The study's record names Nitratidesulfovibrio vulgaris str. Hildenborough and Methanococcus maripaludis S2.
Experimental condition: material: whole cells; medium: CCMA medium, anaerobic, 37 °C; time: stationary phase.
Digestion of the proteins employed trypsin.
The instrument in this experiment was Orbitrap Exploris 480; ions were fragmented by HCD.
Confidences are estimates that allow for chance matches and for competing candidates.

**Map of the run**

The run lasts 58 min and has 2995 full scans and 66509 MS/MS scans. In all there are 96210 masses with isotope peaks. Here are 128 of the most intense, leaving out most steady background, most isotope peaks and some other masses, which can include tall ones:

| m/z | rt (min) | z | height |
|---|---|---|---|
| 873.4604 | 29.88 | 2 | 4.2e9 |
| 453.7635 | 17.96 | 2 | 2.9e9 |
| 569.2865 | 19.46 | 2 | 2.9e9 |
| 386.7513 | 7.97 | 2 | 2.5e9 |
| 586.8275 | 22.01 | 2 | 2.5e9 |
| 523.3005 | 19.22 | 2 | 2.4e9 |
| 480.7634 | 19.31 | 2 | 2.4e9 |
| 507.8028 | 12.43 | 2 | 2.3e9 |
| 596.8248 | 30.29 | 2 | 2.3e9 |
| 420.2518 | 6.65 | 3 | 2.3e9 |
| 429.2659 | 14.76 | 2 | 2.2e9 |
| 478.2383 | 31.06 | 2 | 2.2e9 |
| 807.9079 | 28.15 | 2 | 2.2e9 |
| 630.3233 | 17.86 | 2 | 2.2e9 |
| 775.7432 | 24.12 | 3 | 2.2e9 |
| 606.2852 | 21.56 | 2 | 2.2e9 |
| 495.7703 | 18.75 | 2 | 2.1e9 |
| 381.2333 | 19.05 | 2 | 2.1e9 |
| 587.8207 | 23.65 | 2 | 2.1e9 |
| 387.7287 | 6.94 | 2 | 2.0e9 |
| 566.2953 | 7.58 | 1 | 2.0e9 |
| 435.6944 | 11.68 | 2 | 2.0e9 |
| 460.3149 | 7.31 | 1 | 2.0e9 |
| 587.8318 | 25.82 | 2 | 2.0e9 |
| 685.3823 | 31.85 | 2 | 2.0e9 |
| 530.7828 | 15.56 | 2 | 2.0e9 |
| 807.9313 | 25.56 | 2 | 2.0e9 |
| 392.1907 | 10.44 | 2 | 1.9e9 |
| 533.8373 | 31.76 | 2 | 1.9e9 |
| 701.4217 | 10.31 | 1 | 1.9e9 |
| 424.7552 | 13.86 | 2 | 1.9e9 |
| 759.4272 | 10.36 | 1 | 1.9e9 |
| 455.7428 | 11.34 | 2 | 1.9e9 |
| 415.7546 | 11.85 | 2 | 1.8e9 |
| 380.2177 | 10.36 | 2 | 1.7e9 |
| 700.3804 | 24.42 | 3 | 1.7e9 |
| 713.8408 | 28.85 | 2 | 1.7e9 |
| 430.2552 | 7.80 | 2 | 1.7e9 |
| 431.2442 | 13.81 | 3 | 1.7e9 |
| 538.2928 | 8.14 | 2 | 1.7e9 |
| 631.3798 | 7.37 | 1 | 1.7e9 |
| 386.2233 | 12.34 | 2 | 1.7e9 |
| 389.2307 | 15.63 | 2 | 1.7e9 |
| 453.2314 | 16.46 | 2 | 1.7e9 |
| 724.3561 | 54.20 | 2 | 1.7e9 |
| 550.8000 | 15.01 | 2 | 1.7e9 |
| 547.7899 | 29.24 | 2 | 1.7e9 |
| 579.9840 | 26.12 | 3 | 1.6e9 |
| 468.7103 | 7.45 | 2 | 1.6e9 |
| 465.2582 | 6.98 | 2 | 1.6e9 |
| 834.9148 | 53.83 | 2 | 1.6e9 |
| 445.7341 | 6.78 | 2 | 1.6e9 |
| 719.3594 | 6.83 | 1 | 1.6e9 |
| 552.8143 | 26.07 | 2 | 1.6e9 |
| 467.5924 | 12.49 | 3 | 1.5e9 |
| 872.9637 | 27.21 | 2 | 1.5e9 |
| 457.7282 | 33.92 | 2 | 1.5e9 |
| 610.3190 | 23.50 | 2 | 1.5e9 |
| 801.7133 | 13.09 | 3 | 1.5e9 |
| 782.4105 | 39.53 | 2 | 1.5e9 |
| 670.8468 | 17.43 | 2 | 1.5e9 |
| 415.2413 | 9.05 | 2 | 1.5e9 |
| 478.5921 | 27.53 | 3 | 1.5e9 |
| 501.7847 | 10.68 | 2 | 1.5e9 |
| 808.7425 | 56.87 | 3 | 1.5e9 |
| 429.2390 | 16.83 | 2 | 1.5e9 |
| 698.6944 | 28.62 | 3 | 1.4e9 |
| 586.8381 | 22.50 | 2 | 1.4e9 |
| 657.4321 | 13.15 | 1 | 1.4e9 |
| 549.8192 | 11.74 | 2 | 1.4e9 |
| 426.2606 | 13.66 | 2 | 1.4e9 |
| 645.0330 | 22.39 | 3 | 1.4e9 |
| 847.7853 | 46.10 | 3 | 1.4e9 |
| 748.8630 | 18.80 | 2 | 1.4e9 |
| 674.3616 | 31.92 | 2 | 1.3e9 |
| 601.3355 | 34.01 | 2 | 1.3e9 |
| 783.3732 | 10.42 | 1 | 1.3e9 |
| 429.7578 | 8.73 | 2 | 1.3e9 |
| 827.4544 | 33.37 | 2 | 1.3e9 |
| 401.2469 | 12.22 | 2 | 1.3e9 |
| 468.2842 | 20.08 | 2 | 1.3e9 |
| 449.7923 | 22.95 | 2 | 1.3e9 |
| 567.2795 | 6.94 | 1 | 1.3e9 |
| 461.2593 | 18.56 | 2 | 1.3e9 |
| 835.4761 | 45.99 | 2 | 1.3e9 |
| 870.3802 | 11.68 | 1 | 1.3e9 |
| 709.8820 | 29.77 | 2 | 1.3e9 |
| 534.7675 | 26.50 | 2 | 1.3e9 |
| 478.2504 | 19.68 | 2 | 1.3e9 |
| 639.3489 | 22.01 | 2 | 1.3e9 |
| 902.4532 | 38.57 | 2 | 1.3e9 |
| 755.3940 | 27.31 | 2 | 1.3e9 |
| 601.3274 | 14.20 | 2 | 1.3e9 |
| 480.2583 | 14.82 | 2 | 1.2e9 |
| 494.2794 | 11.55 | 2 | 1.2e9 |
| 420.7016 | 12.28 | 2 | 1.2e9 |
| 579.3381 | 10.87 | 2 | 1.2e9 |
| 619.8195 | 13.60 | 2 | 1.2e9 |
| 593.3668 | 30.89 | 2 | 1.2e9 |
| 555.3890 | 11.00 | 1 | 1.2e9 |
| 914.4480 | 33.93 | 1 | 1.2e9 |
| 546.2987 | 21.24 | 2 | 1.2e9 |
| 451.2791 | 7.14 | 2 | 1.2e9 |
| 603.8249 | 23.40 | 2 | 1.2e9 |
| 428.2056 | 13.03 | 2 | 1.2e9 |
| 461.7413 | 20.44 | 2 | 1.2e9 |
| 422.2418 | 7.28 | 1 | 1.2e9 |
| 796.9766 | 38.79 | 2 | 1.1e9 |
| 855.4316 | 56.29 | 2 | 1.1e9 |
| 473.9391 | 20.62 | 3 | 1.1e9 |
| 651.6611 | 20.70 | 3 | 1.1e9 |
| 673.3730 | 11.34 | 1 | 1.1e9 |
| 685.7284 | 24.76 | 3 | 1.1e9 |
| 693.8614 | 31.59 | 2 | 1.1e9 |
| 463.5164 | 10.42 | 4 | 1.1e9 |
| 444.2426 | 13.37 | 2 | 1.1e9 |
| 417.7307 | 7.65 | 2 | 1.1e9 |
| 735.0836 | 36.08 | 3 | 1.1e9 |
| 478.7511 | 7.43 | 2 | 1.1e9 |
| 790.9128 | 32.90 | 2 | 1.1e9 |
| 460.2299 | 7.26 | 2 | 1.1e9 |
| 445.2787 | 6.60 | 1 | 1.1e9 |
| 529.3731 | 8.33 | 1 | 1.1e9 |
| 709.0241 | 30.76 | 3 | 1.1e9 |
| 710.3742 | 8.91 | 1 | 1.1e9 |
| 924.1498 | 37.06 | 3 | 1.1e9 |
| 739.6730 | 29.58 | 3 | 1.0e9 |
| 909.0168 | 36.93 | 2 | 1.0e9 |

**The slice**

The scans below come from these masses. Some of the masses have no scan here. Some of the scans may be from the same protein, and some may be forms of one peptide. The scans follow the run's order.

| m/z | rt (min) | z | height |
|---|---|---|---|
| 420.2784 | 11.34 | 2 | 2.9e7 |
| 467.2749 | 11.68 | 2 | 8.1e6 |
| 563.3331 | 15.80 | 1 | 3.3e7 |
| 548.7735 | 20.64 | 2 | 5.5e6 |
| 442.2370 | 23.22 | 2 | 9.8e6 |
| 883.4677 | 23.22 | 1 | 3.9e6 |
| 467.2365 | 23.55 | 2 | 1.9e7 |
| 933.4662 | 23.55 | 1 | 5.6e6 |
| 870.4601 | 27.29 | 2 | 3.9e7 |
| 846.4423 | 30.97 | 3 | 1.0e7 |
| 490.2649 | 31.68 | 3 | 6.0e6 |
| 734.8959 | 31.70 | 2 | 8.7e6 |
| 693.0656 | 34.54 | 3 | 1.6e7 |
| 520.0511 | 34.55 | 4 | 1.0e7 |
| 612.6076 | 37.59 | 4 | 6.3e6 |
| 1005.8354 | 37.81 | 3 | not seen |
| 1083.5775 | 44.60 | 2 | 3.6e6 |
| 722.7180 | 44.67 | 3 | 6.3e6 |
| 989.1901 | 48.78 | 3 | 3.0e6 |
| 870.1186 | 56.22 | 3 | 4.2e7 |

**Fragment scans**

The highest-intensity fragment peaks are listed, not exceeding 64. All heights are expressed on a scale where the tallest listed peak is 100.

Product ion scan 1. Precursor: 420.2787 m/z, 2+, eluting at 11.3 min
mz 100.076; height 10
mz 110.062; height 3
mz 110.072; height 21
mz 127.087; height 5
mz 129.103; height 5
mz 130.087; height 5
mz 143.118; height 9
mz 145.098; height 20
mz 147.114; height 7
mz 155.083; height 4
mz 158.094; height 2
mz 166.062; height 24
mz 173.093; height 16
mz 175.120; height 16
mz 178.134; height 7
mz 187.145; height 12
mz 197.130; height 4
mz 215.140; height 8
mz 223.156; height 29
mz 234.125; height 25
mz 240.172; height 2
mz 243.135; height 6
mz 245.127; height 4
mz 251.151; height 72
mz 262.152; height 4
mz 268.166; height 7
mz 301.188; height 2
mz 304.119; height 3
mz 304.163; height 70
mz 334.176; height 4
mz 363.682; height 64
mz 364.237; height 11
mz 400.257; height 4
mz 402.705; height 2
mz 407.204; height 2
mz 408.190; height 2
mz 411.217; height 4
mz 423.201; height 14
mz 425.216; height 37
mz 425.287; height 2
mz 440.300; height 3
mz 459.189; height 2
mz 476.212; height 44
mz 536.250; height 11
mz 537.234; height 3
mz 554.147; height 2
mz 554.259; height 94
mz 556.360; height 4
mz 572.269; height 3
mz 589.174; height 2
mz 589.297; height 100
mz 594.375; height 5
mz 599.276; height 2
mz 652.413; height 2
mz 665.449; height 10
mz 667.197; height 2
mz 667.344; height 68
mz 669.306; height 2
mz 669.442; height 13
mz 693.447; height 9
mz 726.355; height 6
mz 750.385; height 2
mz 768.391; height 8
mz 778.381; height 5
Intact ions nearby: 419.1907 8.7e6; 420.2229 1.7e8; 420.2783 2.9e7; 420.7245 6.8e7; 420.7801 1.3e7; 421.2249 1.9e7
Proposed peptides:
  GLLRPGVK (90%)
Source protein: Transcriptional regulator, AraC family (DVU_0277, Q72FD7, Nitratidesulfovibrio vulgaris)
Assignments:
669.442,y6
665.449,a7
143.118,a2
693.447,b7
147.114,y1
130.087,y1-NH3
594.375,b6
129.103,y1-H2O
400.257,y4
556.360,y5
440.300,b4
652.413,y6-NH3
Probable co-eluting peptide: ATIEYSR (2+), giving b2 173.093, y1 175.120, y2 262.152, y3 425.216, y4 554.259, y5 667.344, y6 768.391

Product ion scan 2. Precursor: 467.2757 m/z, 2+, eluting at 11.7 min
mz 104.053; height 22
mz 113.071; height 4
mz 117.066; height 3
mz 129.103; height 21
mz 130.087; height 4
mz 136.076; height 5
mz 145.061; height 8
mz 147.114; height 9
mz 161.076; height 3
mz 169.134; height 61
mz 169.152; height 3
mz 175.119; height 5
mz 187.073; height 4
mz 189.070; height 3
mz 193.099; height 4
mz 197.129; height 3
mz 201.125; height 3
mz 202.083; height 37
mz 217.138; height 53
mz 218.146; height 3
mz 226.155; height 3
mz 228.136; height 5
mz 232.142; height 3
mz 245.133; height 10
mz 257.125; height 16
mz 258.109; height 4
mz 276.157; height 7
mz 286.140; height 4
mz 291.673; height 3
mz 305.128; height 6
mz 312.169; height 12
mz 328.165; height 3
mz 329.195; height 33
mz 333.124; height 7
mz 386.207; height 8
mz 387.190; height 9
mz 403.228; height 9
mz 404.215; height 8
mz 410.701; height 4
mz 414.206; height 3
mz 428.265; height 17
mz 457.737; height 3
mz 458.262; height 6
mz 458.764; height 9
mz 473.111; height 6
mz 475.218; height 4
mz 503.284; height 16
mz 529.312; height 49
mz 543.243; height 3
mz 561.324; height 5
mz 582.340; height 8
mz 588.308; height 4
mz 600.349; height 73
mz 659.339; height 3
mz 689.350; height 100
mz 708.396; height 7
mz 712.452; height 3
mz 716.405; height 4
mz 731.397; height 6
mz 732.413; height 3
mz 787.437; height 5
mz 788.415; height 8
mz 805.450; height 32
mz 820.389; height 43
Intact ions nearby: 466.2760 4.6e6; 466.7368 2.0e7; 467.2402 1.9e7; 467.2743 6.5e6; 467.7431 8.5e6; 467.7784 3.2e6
Proposed peptides:
  KPFTEIAK (90%)
Source protein: Lrp-Like Transcriptional regulatory proteins, AsnC family (MMP1137, Q6LY54, Methanococcus maripaludis)
Assignments:
805.450,y7
129.103,y1-H2O
458.764,parent-NH3++
403.228,y7++
147.114,y1
788.415,y7-NH3
708.396,y6
787.437,b7
561.324,y5
130.087,y1-NH3
716.405,b6
226.155,b2
201.125,y2-NH3

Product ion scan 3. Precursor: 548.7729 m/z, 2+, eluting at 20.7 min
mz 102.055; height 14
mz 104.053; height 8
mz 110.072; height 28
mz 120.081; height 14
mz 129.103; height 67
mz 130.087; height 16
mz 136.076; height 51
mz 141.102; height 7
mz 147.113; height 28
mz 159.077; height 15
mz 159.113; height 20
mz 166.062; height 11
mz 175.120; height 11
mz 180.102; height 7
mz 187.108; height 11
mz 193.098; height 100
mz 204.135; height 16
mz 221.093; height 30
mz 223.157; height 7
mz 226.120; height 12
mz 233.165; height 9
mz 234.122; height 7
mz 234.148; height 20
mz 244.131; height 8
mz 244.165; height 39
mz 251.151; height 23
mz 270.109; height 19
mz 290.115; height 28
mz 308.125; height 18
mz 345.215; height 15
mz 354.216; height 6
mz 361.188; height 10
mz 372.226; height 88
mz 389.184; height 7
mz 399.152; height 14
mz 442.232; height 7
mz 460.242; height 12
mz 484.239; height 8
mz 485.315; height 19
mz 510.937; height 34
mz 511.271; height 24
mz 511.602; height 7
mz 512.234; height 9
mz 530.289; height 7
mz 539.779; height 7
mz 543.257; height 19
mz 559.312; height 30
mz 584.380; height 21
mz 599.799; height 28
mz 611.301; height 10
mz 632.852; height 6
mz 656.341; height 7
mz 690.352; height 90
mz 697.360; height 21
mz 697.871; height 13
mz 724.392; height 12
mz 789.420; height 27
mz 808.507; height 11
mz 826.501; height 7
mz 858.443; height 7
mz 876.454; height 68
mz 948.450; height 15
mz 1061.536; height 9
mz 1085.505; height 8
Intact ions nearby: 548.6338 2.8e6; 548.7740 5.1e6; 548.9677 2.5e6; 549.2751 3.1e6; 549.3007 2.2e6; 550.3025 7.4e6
Proposed peptides:
  GYSVMVDTPK (99%)
Source protein: Lrp-Like Transcriptional regulatory proteins, AsnC family (MMP1137, Q6LY54, Methanococcus maripaludis)
Assignments:
193.098,a2
690.352,y6
876.454,y8
129.103,y1-H2O
136.076,immonium Y
244.165,y2
559.312,y5
221.093,b2
290.115,b3-H2O
147.113,y1
789.420,y7
159.113,int. SV-CO
308.125,b3
130.087,y1-NH3
345.215,y3
460.242,y4
187.108,int. SV
104.053,immonium M
442.232,y4-H2O
858.443,y8-H2O
389.184,b4-H2O

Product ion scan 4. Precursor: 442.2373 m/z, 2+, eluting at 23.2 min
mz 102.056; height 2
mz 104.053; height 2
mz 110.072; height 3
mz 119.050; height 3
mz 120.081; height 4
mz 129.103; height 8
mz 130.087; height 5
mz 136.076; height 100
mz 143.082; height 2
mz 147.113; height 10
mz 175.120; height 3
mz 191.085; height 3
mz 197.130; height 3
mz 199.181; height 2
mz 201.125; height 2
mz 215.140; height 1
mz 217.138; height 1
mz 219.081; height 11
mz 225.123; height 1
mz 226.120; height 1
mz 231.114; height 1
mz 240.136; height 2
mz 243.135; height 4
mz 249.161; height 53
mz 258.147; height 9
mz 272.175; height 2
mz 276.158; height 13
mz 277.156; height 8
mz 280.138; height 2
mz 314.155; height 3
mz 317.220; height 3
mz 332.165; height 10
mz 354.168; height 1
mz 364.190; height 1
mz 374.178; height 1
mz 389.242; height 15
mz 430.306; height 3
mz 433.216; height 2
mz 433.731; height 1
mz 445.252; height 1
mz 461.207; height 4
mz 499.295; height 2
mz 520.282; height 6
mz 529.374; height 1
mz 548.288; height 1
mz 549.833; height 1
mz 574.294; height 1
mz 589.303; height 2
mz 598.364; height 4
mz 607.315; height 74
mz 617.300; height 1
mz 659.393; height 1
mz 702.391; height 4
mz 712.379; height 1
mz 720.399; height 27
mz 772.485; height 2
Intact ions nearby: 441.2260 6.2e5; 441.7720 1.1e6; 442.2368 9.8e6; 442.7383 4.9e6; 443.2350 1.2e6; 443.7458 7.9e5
Proposed peptides:
  YLSMLEK (99%)
Source protein: AP endonuclease, family 2 (MMP1549, Q6LX05, Methanococcus maripaludis)
Assignments:
136.076,immonium Y
607.315,y5
249.161,a2
720.399,y6
389.242,y3
276.158,y2
219.081,int. SM
147.113,y1
332.165,int. LSM
258.147,y2-H2O
129.103,y1-H2O
277.156,b2
520.282,y4
130.087,y1-NH3
243.135,int. LE
461.207,int. SMLE
702.391,y6-H2O
191.085,int. SM-CO
314.155,int. LSM-H2O
102.056,immonium E
104.053,immonium M
589.303,y5-H2O
201.125,int. LS
364.190,b3
215.140,int. LE-CO
374.178,int. MLE
225.123,int. LE-H2O
445.252,int. LSML

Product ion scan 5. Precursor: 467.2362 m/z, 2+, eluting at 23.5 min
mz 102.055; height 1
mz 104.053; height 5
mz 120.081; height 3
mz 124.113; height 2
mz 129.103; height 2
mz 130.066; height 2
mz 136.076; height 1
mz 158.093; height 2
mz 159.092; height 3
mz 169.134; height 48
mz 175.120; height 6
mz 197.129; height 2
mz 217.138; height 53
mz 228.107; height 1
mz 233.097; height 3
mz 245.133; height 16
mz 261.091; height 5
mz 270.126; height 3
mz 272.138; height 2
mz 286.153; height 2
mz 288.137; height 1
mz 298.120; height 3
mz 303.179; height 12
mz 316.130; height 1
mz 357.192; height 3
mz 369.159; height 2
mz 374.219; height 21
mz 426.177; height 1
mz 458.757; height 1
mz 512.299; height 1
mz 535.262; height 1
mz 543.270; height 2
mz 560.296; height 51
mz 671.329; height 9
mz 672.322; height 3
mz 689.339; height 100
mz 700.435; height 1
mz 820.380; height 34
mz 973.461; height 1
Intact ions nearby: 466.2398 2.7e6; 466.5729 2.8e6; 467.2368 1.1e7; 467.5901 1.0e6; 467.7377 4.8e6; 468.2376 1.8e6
Proposed peptides:
  LMEWAGAR (99%)
Source protein: Transcriptional regulator, AraC family (DVU_0277, Q72FD7, Nitratidesulfovibrio vulgaris)
Assignments:
689.339,y6
217.138,a2
560.296,y5
820.380,y7
374.219,y4
245.133,b2
303.179,y3
671.329,y6-H2O
175.120,y1
261.091,int. ME
104.053,immonium M
357.192,y4-NH3
233.097,int. ME-CO
298.120,int. EW-H2O
159.092,immonium W
286.153,y3-NH3
272.138,y5-NH3++
543.270,y5-NH3
158.093,y1-NH3
102.055,immonium E
316.130,int. EW
288.137,int. EW-CO

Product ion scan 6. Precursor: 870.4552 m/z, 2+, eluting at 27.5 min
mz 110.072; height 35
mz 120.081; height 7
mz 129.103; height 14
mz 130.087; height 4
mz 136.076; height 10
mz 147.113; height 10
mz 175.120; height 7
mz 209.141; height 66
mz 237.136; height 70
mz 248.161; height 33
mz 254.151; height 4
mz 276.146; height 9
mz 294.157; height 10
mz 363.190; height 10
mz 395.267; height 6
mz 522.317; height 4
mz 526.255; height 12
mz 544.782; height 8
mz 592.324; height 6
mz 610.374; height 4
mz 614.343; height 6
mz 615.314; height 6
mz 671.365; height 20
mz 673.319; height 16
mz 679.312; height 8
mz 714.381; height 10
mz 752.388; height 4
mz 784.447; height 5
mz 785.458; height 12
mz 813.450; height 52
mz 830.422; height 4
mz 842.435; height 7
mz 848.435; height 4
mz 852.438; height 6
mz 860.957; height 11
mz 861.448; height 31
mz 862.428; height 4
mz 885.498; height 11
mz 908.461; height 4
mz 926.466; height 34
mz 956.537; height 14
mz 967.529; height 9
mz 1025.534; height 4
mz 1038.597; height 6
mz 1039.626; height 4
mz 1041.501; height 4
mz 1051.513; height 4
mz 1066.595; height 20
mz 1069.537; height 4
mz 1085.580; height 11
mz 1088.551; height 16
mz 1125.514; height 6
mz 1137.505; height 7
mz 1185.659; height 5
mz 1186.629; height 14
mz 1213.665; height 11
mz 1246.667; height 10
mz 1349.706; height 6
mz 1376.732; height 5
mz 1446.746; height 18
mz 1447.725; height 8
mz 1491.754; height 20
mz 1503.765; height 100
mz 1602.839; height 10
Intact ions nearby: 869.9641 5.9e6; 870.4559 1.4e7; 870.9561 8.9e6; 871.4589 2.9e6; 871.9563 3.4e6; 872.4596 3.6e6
Proposed peptides:
  HVGPYTEATIGPVWGR (99%)
Source protein: Transcriptional regulator, AraC family (DVU_0277, Q72FD7, Nitratidesulfovibrio vulgaris)
Assignments:
1503.765,y14
237.136,b2
209.141,a2
110.072,immonium H
861.448,parent-H2O++
671.365,y6
1446.746,y13
956.537,y9
1186.629,y11
885.498,y8
1085.580,y10
294.157,b3
1602.839,y15
136.076,immonium Y
276.146,b3-H2O
175.120,y1
614.343,y5
784.447,y7
1069.537,b10
254.151,int. VGP
752.388,y14++
Probable co-eluting peptide: LRSEEVVPGVFYDTK (2+), giving y1 147.113, y2 248.161, y3 363.190, y4 526.255, b5 615.314, y5 673.319, b6 714.381, b7 813.450, y8 926.466, b9 967.529, y9 1025.534, b10 1066.595, b11 1213.665, b12 1376.732, b13 1491.754

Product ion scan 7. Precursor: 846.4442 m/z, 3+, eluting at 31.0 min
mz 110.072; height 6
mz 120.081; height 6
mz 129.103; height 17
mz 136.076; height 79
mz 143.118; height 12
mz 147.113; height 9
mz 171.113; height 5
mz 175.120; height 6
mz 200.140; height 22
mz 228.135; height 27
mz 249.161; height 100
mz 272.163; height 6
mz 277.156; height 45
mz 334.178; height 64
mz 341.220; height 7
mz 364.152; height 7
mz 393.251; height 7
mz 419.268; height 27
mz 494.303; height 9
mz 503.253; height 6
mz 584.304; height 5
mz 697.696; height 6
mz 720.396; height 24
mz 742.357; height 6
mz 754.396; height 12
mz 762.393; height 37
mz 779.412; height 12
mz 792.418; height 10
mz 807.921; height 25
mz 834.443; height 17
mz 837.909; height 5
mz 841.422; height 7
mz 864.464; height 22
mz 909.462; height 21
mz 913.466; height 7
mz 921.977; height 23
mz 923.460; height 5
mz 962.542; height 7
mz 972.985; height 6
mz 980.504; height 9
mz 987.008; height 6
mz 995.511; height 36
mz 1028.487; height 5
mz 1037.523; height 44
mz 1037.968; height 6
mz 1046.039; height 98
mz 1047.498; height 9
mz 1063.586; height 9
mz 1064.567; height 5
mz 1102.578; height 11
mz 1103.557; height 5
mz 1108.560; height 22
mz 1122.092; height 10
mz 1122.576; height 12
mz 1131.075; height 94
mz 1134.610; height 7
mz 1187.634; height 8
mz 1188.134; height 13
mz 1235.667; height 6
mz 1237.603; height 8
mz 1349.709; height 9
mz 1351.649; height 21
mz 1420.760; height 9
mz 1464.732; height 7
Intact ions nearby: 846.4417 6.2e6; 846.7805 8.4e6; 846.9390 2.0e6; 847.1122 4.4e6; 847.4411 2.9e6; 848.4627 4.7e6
Proposed peptides:
  YLGITFDIGHANTATKNPETFVK (99%)
Source protein: AP endonuclease, family 2 (MMP1549, Q6LX05, Methanococcus maripaludis)
Assignments:
249.161,a2
1046.039,y19++
1131.075,y21++
136.076,immonium Y
334.178,b3
277.156,b2
1037.523,y19-NH3++
995.511,y18++
807.921,y15++
720.396,y6
921.977,y17++
864.464,y16++
909.462,b17++
834.443,y7
129.103,y1-H2O
1188.134,y22++ isotope
779.412,y14++
754.396,y21+++
1122.576,y21-NH3++
143.118,int. LG-CO
1102.578,y20++
1122.092,y21-H2O++
147.113,y1
494.303,y4
1063.586,y9
980.504,b9
1349.709,y12
1420.760,y13
1187.634,y22++
364.152,int. TFD
962.542,y8
393.251,y3
913.466,y17-NH3++
1134.610,y10
120.081,immonium F
272.163,int. GIT
1235.667,y11
987.008,y18-NH3++
110.072,immonium H
171.113,int. LG

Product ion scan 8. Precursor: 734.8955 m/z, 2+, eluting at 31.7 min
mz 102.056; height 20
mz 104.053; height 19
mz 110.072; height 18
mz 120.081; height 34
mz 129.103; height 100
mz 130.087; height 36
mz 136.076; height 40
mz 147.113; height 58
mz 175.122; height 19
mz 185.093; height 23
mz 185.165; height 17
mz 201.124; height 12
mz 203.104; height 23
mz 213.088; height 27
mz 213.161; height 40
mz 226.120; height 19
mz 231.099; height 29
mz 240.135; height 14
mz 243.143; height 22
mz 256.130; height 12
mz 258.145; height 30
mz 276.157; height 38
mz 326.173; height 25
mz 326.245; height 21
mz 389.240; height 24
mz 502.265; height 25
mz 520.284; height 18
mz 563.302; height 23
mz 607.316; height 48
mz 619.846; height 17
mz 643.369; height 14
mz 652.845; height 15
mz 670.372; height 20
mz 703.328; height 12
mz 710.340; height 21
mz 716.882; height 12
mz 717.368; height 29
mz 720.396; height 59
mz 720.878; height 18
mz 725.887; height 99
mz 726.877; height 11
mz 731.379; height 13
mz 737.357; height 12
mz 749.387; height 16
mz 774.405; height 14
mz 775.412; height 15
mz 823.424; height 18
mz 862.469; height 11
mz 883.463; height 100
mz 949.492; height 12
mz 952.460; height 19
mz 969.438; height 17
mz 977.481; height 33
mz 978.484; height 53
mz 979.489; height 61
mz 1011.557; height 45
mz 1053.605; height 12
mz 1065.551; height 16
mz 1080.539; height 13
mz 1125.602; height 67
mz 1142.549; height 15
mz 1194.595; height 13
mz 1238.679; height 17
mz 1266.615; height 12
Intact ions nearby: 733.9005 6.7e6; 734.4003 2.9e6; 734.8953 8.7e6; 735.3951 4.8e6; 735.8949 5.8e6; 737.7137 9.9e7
Against scan 4, this peptide measures about 585.32 Da heavier. Shared peaks include that scan's y1, y2, y3, y4, y5 and y6. Shifted by that mass: that scan's b2 to 862.469 (b7 here), b3 to 949.492 (b8 here).
Proposed peptides:
  ETINKYLSMLEK (99%)
Source protein: AP endonuclease, family 2 (MMP1549, Q6LX05, Methanococcus maripaludis)
Assignments:
883.463,y7
129.103,y1-H2O
725.887,parent-H2O++
1125.602,y9
720.396,y6
147.113,y1
607.316,y5
1011.557,y8
136.076,immonium Y
276.157,y2
130.087,y1-NH3
258.145,y2-H2O
231.099,b2
213.088,b2-H2O
502.265,y4-H2O
326.173,b3-H2O
389.240,y3
563.302,y9++
203.104,a2
102.056,a1
670.372,y11++
104.053,immonium M
520.284,y4
1238.679,y10
619.846,y10++
749.387,b6
1080.539,b9
731.379,b6-H2O
201.124,int. LS
949.492,b8
862.469,b7

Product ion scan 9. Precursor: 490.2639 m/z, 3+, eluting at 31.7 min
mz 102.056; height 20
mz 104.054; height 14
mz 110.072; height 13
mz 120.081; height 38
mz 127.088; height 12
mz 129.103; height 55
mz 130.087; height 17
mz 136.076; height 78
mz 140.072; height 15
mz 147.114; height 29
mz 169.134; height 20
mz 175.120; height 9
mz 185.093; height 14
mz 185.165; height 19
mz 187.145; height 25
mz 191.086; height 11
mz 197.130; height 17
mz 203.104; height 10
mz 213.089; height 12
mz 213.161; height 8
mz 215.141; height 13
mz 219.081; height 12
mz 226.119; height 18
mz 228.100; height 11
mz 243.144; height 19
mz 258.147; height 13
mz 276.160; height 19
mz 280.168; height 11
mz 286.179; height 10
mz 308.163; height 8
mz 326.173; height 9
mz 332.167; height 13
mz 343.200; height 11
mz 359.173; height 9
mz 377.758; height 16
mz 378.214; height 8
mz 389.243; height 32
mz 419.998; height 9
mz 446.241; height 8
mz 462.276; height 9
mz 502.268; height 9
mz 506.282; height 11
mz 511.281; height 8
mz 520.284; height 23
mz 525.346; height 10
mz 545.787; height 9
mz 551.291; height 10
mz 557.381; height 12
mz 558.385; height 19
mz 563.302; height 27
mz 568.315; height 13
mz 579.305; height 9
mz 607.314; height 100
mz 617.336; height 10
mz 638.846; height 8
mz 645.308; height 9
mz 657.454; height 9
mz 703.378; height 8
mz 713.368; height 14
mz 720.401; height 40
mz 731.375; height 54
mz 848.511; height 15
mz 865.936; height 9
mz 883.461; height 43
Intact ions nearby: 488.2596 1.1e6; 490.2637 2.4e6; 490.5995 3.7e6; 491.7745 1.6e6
The same neutral mass as scan 8, in a different charge state and at about the same time. Recurring here: scan 8's y1, y2, y3, y4, y5, y6, y7 and y9++.
Proposed peptides:
  ETINKYLSMLEK (99%)
Source protein: AP endonuclease, family 2 (MMP1549, Q6LX05, Methanococcus maripaludis)
Assignments:
607.314,y5
136.076,immonium Y
129.103,y1-H2O
731.375,b6-H2O
883.461,y7
720.401,y6
389.243,y3
147.114,y1
563.302,y9++
187.145,int. TI-CO
520.284,y4
102.056,a1
276.160,y2
243.144,int. NK
130.087,y1-NH3
197.130,int. TI-H2O
104.054,immonium M
568.315,b5-H2O
332.167,int. LSM
215.141,int. TI
258.147,y2-H2O
213.089,b2-H2O
219.081,int. SM
506.282,y8++
191.086,int. SM-CO
203.104,a2
502.268,y4-H2O
326.173,b3-H2O
703.378,y6-NH3

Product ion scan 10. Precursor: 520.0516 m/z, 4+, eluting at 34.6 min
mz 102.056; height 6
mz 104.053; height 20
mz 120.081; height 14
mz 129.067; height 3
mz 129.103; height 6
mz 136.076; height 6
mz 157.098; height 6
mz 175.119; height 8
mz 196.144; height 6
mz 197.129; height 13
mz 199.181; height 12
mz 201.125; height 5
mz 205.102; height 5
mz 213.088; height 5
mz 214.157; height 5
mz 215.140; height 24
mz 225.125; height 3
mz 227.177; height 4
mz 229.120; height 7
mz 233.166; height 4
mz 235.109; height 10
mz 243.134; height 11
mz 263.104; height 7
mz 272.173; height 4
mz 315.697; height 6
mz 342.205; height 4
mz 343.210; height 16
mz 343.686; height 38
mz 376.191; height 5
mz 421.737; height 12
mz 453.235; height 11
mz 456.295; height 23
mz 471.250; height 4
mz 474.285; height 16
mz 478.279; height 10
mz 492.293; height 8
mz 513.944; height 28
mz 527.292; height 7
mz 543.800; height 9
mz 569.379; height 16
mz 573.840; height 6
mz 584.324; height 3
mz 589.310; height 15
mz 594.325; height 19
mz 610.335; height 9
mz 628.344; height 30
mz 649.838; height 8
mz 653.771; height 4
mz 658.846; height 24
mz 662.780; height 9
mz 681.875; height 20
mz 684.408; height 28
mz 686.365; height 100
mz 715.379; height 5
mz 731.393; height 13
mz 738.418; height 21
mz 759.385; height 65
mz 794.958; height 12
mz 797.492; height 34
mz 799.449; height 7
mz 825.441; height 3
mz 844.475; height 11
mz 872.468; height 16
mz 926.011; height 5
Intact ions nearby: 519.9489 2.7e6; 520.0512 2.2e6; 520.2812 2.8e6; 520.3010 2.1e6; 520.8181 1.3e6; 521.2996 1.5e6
Proposed peptides:
  ILDFLITDGRKPFTEIAK (90%)
Source protein: Lrp-Like Transcriptional regulatory proteins, AsnC family (MMP1137, Q6LY54, Methanococcus maripaludis)
Assignments:
738.418,y13++
681.875,y12++
120.081,immonium F
794.958,y14++
199.181,a2
102.056,immonium E
129.103,y1-H2O
573.840,y10++
201.125,y2-NH3
926.011,y16++
227.177,b2
342.205,b3

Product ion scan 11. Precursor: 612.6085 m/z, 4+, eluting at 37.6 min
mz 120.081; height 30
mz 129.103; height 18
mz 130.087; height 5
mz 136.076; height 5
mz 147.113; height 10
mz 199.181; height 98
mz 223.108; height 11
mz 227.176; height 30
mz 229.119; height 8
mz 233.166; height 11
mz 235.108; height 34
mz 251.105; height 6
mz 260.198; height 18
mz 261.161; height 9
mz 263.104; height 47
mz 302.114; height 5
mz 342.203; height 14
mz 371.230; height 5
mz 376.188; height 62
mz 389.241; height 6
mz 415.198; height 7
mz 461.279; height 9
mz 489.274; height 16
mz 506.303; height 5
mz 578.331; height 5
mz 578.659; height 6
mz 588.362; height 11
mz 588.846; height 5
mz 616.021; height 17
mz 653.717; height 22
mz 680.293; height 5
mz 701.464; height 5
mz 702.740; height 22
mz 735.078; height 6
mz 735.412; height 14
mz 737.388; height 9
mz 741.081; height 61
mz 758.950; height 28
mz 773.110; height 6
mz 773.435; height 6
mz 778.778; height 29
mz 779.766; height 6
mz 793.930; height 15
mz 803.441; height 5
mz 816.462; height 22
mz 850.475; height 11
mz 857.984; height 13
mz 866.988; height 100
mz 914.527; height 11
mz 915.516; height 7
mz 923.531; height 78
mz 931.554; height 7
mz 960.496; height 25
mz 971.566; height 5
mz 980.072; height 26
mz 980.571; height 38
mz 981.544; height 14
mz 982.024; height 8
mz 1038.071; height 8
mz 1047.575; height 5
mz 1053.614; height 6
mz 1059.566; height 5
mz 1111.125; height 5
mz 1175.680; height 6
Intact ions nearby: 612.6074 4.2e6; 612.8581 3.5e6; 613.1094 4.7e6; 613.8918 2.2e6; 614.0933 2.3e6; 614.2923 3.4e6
Relative to scan 10, the neutral mass is about 370.23 Da heavier. Shared peaks include that scan's b2 and b3. Moved by the same mass, divided by the ion's charge: that scan's y10++ to 758.950 (y13++ here), y12++ to 866.988 (y15++ here), y13++ to 923.531 (y16++ here), y14++ to 980.072 (y17++ here), y16++ to 1111.125 (y19++ here).
Proposed peptides:
  ILDFLITDGRKPFTEIAKELK (99%)
Source protein: Lrp-Like Transcriptional regulatory proteins, AsnC family (MMP1137, Q6LY54, Methanococcus maripaludis)
Assignments:
866.988,y15++
199.181,a2
923.531,y16++
376.188,int. LDF
741.081,y19+++
263.104,int. DF
980.571,y17++ isotope
235.108,int. DF-CO
227.176,b2
120.081,immonium F
778.778,y20+++
758.950,y13++
980.072,y17++
702.740,y18+++
816.462,y14++
653.717,y17+++
260.198,y2
129.103,y1-H2O
616.021,y16+++
489.274,b4
342.203,b3
857.984,y15-H2O++
914.527,y8-NH3
233.166,int. FL-CO
147.113,y1
261.161,int. FL
461.279,a4
229.119,int. LD
931.554,y8
1053.614,y18++
389.241,y3
1175.680,y10
506.303,y13+++
701.464,y6
1111.125,y19++
371.230,y3-H2O
578.331,y15+++
130.087,y1-NH3
971.566,y17-NH3++

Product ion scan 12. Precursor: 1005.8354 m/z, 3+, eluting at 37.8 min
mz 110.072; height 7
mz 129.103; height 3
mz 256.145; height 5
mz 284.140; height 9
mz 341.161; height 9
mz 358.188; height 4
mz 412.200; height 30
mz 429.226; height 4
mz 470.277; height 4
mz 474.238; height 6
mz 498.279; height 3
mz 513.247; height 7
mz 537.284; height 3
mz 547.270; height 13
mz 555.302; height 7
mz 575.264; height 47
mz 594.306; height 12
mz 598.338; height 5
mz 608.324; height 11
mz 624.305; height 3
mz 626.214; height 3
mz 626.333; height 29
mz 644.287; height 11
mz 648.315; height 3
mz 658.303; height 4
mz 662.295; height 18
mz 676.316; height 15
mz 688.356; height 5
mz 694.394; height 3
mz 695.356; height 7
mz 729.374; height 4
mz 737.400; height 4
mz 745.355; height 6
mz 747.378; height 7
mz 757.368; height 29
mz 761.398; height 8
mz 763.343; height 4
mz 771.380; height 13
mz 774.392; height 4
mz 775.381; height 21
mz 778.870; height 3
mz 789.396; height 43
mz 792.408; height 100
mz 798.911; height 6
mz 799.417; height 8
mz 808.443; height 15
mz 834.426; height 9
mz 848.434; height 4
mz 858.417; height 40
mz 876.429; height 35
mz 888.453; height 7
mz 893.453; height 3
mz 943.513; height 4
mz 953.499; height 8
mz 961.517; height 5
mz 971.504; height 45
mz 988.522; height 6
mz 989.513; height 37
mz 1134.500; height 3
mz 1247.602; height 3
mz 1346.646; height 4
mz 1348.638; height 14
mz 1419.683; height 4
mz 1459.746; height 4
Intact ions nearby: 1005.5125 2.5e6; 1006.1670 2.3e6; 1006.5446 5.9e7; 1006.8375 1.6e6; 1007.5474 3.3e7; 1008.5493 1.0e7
Proposed peptides:
  NLREEYDVDLVIHAPFSDLNPASMNR (60%)
Source protein: AP endonuclease, family 2 (MMP1549, Q6LX05, Methanococcus maripaludis), if the peptide is right
Assignments:
876.429,y16-NH3++
1348.638,y12
834.426,b14++
799.417,b13++ isotope
110.072,immonium H
798.911,b13++
658.303,y6-NH3
1346.646,b11
1459.746,b12
1419.683,y13
624.305,b10++
778.870,y14++
1134.500,b9
1247.602,b10

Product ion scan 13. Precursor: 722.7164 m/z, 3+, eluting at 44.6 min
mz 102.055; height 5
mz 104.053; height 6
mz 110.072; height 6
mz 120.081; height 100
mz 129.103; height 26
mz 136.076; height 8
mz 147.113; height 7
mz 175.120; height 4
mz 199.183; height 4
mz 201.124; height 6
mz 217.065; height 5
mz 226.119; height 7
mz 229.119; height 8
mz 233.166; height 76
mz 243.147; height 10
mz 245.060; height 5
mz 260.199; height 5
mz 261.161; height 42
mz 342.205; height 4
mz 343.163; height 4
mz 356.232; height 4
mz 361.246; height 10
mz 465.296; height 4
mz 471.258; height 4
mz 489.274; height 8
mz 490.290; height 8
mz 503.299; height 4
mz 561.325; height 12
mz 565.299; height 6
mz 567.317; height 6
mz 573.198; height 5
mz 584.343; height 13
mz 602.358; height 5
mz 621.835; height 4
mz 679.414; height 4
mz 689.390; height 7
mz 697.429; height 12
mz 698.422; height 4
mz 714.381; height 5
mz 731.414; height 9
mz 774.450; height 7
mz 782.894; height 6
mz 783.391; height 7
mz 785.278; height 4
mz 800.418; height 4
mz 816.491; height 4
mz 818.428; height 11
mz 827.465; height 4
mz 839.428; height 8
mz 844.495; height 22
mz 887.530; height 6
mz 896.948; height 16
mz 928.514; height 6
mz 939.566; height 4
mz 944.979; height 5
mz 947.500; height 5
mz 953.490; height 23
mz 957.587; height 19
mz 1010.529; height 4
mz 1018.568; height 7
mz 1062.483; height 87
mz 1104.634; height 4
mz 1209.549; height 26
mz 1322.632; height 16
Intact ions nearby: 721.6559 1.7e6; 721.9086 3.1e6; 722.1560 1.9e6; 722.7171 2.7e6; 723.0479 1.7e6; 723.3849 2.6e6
Proposed peptides: no confident match

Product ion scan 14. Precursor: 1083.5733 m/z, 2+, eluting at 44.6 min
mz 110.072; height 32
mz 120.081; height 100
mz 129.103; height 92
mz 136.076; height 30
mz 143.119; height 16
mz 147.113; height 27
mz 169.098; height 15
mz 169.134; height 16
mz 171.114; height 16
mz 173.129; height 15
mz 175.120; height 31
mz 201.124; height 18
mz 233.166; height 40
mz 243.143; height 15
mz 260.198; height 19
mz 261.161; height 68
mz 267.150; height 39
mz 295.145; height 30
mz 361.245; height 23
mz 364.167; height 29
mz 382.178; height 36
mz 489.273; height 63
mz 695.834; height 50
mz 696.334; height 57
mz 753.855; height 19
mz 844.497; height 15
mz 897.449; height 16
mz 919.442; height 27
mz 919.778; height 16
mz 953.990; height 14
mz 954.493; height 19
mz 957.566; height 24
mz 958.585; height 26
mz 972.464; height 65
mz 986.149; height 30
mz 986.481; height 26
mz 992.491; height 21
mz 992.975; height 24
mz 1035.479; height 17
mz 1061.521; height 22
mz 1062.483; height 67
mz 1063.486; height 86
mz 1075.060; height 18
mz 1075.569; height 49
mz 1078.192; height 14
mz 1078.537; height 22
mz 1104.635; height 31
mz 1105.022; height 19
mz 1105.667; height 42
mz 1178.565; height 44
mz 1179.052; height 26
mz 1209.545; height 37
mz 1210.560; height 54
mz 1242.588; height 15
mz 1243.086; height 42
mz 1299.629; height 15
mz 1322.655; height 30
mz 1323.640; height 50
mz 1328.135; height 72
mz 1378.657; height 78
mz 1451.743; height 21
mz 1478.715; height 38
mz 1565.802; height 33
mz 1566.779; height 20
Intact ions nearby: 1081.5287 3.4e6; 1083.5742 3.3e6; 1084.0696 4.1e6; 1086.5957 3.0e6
Proposed peptides: no confident match

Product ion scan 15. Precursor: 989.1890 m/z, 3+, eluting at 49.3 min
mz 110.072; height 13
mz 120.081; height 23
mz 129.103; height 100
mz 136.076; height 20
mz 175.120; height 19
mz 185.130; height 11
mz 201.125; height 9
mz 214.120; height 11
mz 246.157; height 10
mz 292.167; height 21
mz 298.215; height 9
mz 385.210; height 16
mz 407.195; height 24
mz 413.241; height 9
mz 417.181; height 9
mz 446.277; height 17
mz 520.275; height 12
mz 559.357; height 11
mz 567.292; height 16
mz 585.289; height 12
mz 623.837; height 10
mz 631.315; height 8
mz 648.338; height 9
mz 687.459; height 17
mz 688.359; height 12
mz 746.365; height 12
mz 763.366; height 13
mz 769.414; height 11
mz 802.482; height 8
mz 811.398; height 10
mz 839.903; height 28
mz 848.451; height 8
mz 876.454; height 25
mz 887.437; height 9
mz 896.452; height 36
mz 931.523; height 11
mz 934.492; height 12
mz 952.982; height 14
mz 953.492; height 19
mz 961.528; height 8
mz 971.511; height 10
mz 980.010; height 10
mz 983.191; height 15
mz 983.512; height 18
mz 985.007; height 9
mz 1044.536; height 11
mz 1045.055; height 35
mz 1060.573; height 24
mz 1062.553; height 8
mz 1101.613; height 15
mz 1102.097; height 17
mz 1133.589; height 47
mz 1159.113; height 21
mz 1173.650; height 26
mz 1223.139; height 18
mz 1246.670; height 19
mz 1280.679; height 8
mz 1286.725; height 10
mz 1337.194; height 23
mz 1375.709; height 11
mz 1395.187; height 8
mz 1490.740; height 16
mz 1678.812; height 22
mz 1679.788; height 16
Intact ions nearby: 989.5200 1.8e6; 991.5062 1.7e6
Proposed peptides: unidentified
A peptide near this m/z would explain some peaks: YKDLQDIIAILGMDELSDEDKLTVAR (3+), giving y1 175.120, y2 246.157, b2 292.167, b3 407.195, b4 520.275, y5 559.357, b5 648.338, b6 763.366, y7 802.482, y8 931.523, b9 1060.573, b10 1173.650, y11 1246.670, y12 1375.709, y13 1490.740

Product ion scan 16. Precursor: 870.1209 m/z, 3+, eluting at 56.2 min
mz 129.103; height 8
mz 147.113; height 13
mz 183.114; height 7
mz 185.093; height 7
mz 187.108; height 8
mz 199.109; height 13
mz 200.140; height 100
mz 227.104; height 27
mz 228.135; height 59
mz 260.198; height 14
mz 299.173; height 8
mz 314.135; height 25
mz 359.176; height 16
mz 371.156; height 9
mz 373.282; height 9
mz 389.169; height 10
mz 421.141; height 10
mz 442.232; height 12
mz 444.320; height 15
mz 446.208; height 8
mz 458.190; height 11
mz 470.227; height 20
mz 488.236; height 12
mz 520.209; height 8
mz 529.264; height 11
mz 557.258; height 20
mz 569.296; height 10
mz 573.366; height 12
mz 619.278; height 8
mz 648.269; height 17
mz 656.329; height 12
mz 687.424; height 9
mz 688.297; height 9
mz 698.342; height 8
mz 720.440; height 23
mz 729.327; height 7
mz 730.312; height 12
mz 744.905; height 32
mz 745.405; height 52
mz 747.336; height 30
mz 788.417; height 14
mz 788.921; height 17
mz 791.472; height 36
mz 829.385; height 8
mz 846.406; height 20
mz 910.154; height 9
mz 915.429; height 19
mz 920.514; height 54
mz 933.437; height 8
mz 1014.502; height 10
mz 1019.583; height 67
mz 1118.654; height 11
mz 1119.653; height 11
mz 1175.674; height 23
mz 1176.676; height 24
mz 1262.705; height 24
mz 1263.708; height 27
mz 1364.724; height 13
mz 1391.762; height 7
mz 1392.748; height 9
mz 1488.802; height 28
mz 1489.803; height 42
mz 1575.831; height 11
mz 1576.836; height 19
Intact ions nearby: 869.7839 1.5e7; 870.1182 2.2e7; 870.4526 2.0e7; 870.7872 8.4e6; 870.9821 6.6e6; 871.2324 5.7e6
Proposed peptides: no reliable match

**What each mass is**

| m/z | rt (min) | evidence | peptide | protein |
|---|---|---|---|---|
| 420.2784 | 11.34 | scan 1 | GLLRPGVK | Transcriptional regulator, AraC family (Q72FD7) |
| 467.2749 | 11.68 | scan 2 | KPFTEIAK | Lrp-Like Transcriptional regulatory proteins, AsnC family (Q6LY54) |
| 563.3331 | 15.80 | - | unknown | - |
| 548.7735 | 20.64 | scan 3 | GYSVMVDTPK | Lrp-Like Transcriptional regulatory proteins, AsnC family (Q6LY54) |
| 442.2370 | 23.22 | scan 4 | YLSMLEK | AP endonuclease, family 2 (Q6LX05) |
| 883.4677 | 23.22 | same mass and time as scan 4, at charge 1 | YLSMLEK | AP endonuclease, family 2 (Q6LX05) |
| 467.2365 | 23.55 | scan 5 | LMEWAGAR | Transcriptional regulator, AraC family (Q72FD7) |
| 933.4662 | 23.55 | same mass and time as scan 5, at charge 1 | LMEWAGAR | Transcriptional regulator, AraC family (Q72FD7) |
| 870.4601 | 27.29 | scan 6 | HVGPYTEATIGPVWGR | Transcriptional regulator, AraC family (Q72FD7) |
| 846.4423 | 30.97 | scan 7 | YLGITFDIGHANTATKNPETFVK | AP endonuclease, family 2 (Q6LX05) |
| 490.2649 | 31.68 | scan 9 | ETINKYLSMLEK | AP endonuclease, family 2 (Q6LX05) |
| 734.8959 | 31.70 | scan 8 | ETINKYLSMLEK | AP endonuclease, family 2 (Q6LX05) |
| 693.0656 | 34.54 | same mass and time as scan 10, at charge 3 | ILDFLITDGRKPFTEIAK | Lrp-Like Transcriptional regulatory proteins, AsnC family (Q6LY54) |
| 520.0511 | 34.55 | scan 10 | ILDFLITDGRKPFTEIAK | Lrp-Like Transcriptional regulatory proteins, AsnC family (Q6LY54) |
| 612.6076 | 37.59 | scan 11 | ILDFLITDGRKPFTEIAKELK | Lrp-Like Transcriptional regulatory proteins, AsnC family (Q6LY54) |
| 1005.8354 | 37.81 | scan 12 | NLREEYDVDLVIHAPFSDLNPASMNR (uncertain) | AP endonuclease, family 2 (Q6LX05), if the peptide is right |
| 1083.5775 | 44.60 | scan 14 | unknown | - |
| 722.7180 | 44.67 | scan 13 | unknown | - |
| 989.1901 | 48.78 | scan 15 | unknown | - |
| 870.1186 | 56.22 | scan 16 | unknown | - |

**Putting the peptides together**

- Scans 1, 5 and 6: 3 peptides of Transcriptional regulator, AraC family (DVU_0277, Q72FD7, Nitratidesulfovibrio vulgaris). These scans cover residues 187-218 of its 326 residues.
- Scans 2, 3, 10 and 11: 4 peptides of Lrp-Like Transcriptional regulatory proteins, AsnC family (MMP1137, Q6LY54, Methanococcus maripaludis). These scans cover residues 8-28 and 49-58 of its 140 residues.
- Scans 4, 7, 8 and 9: 3 peptides of AP endonuclease, family 2 (MMP1549, Q6LX05, Methanococcus maripaludis). These scans cover residues 170-192 and 257-268 of its 268 residues. Scan 12 may belong here too.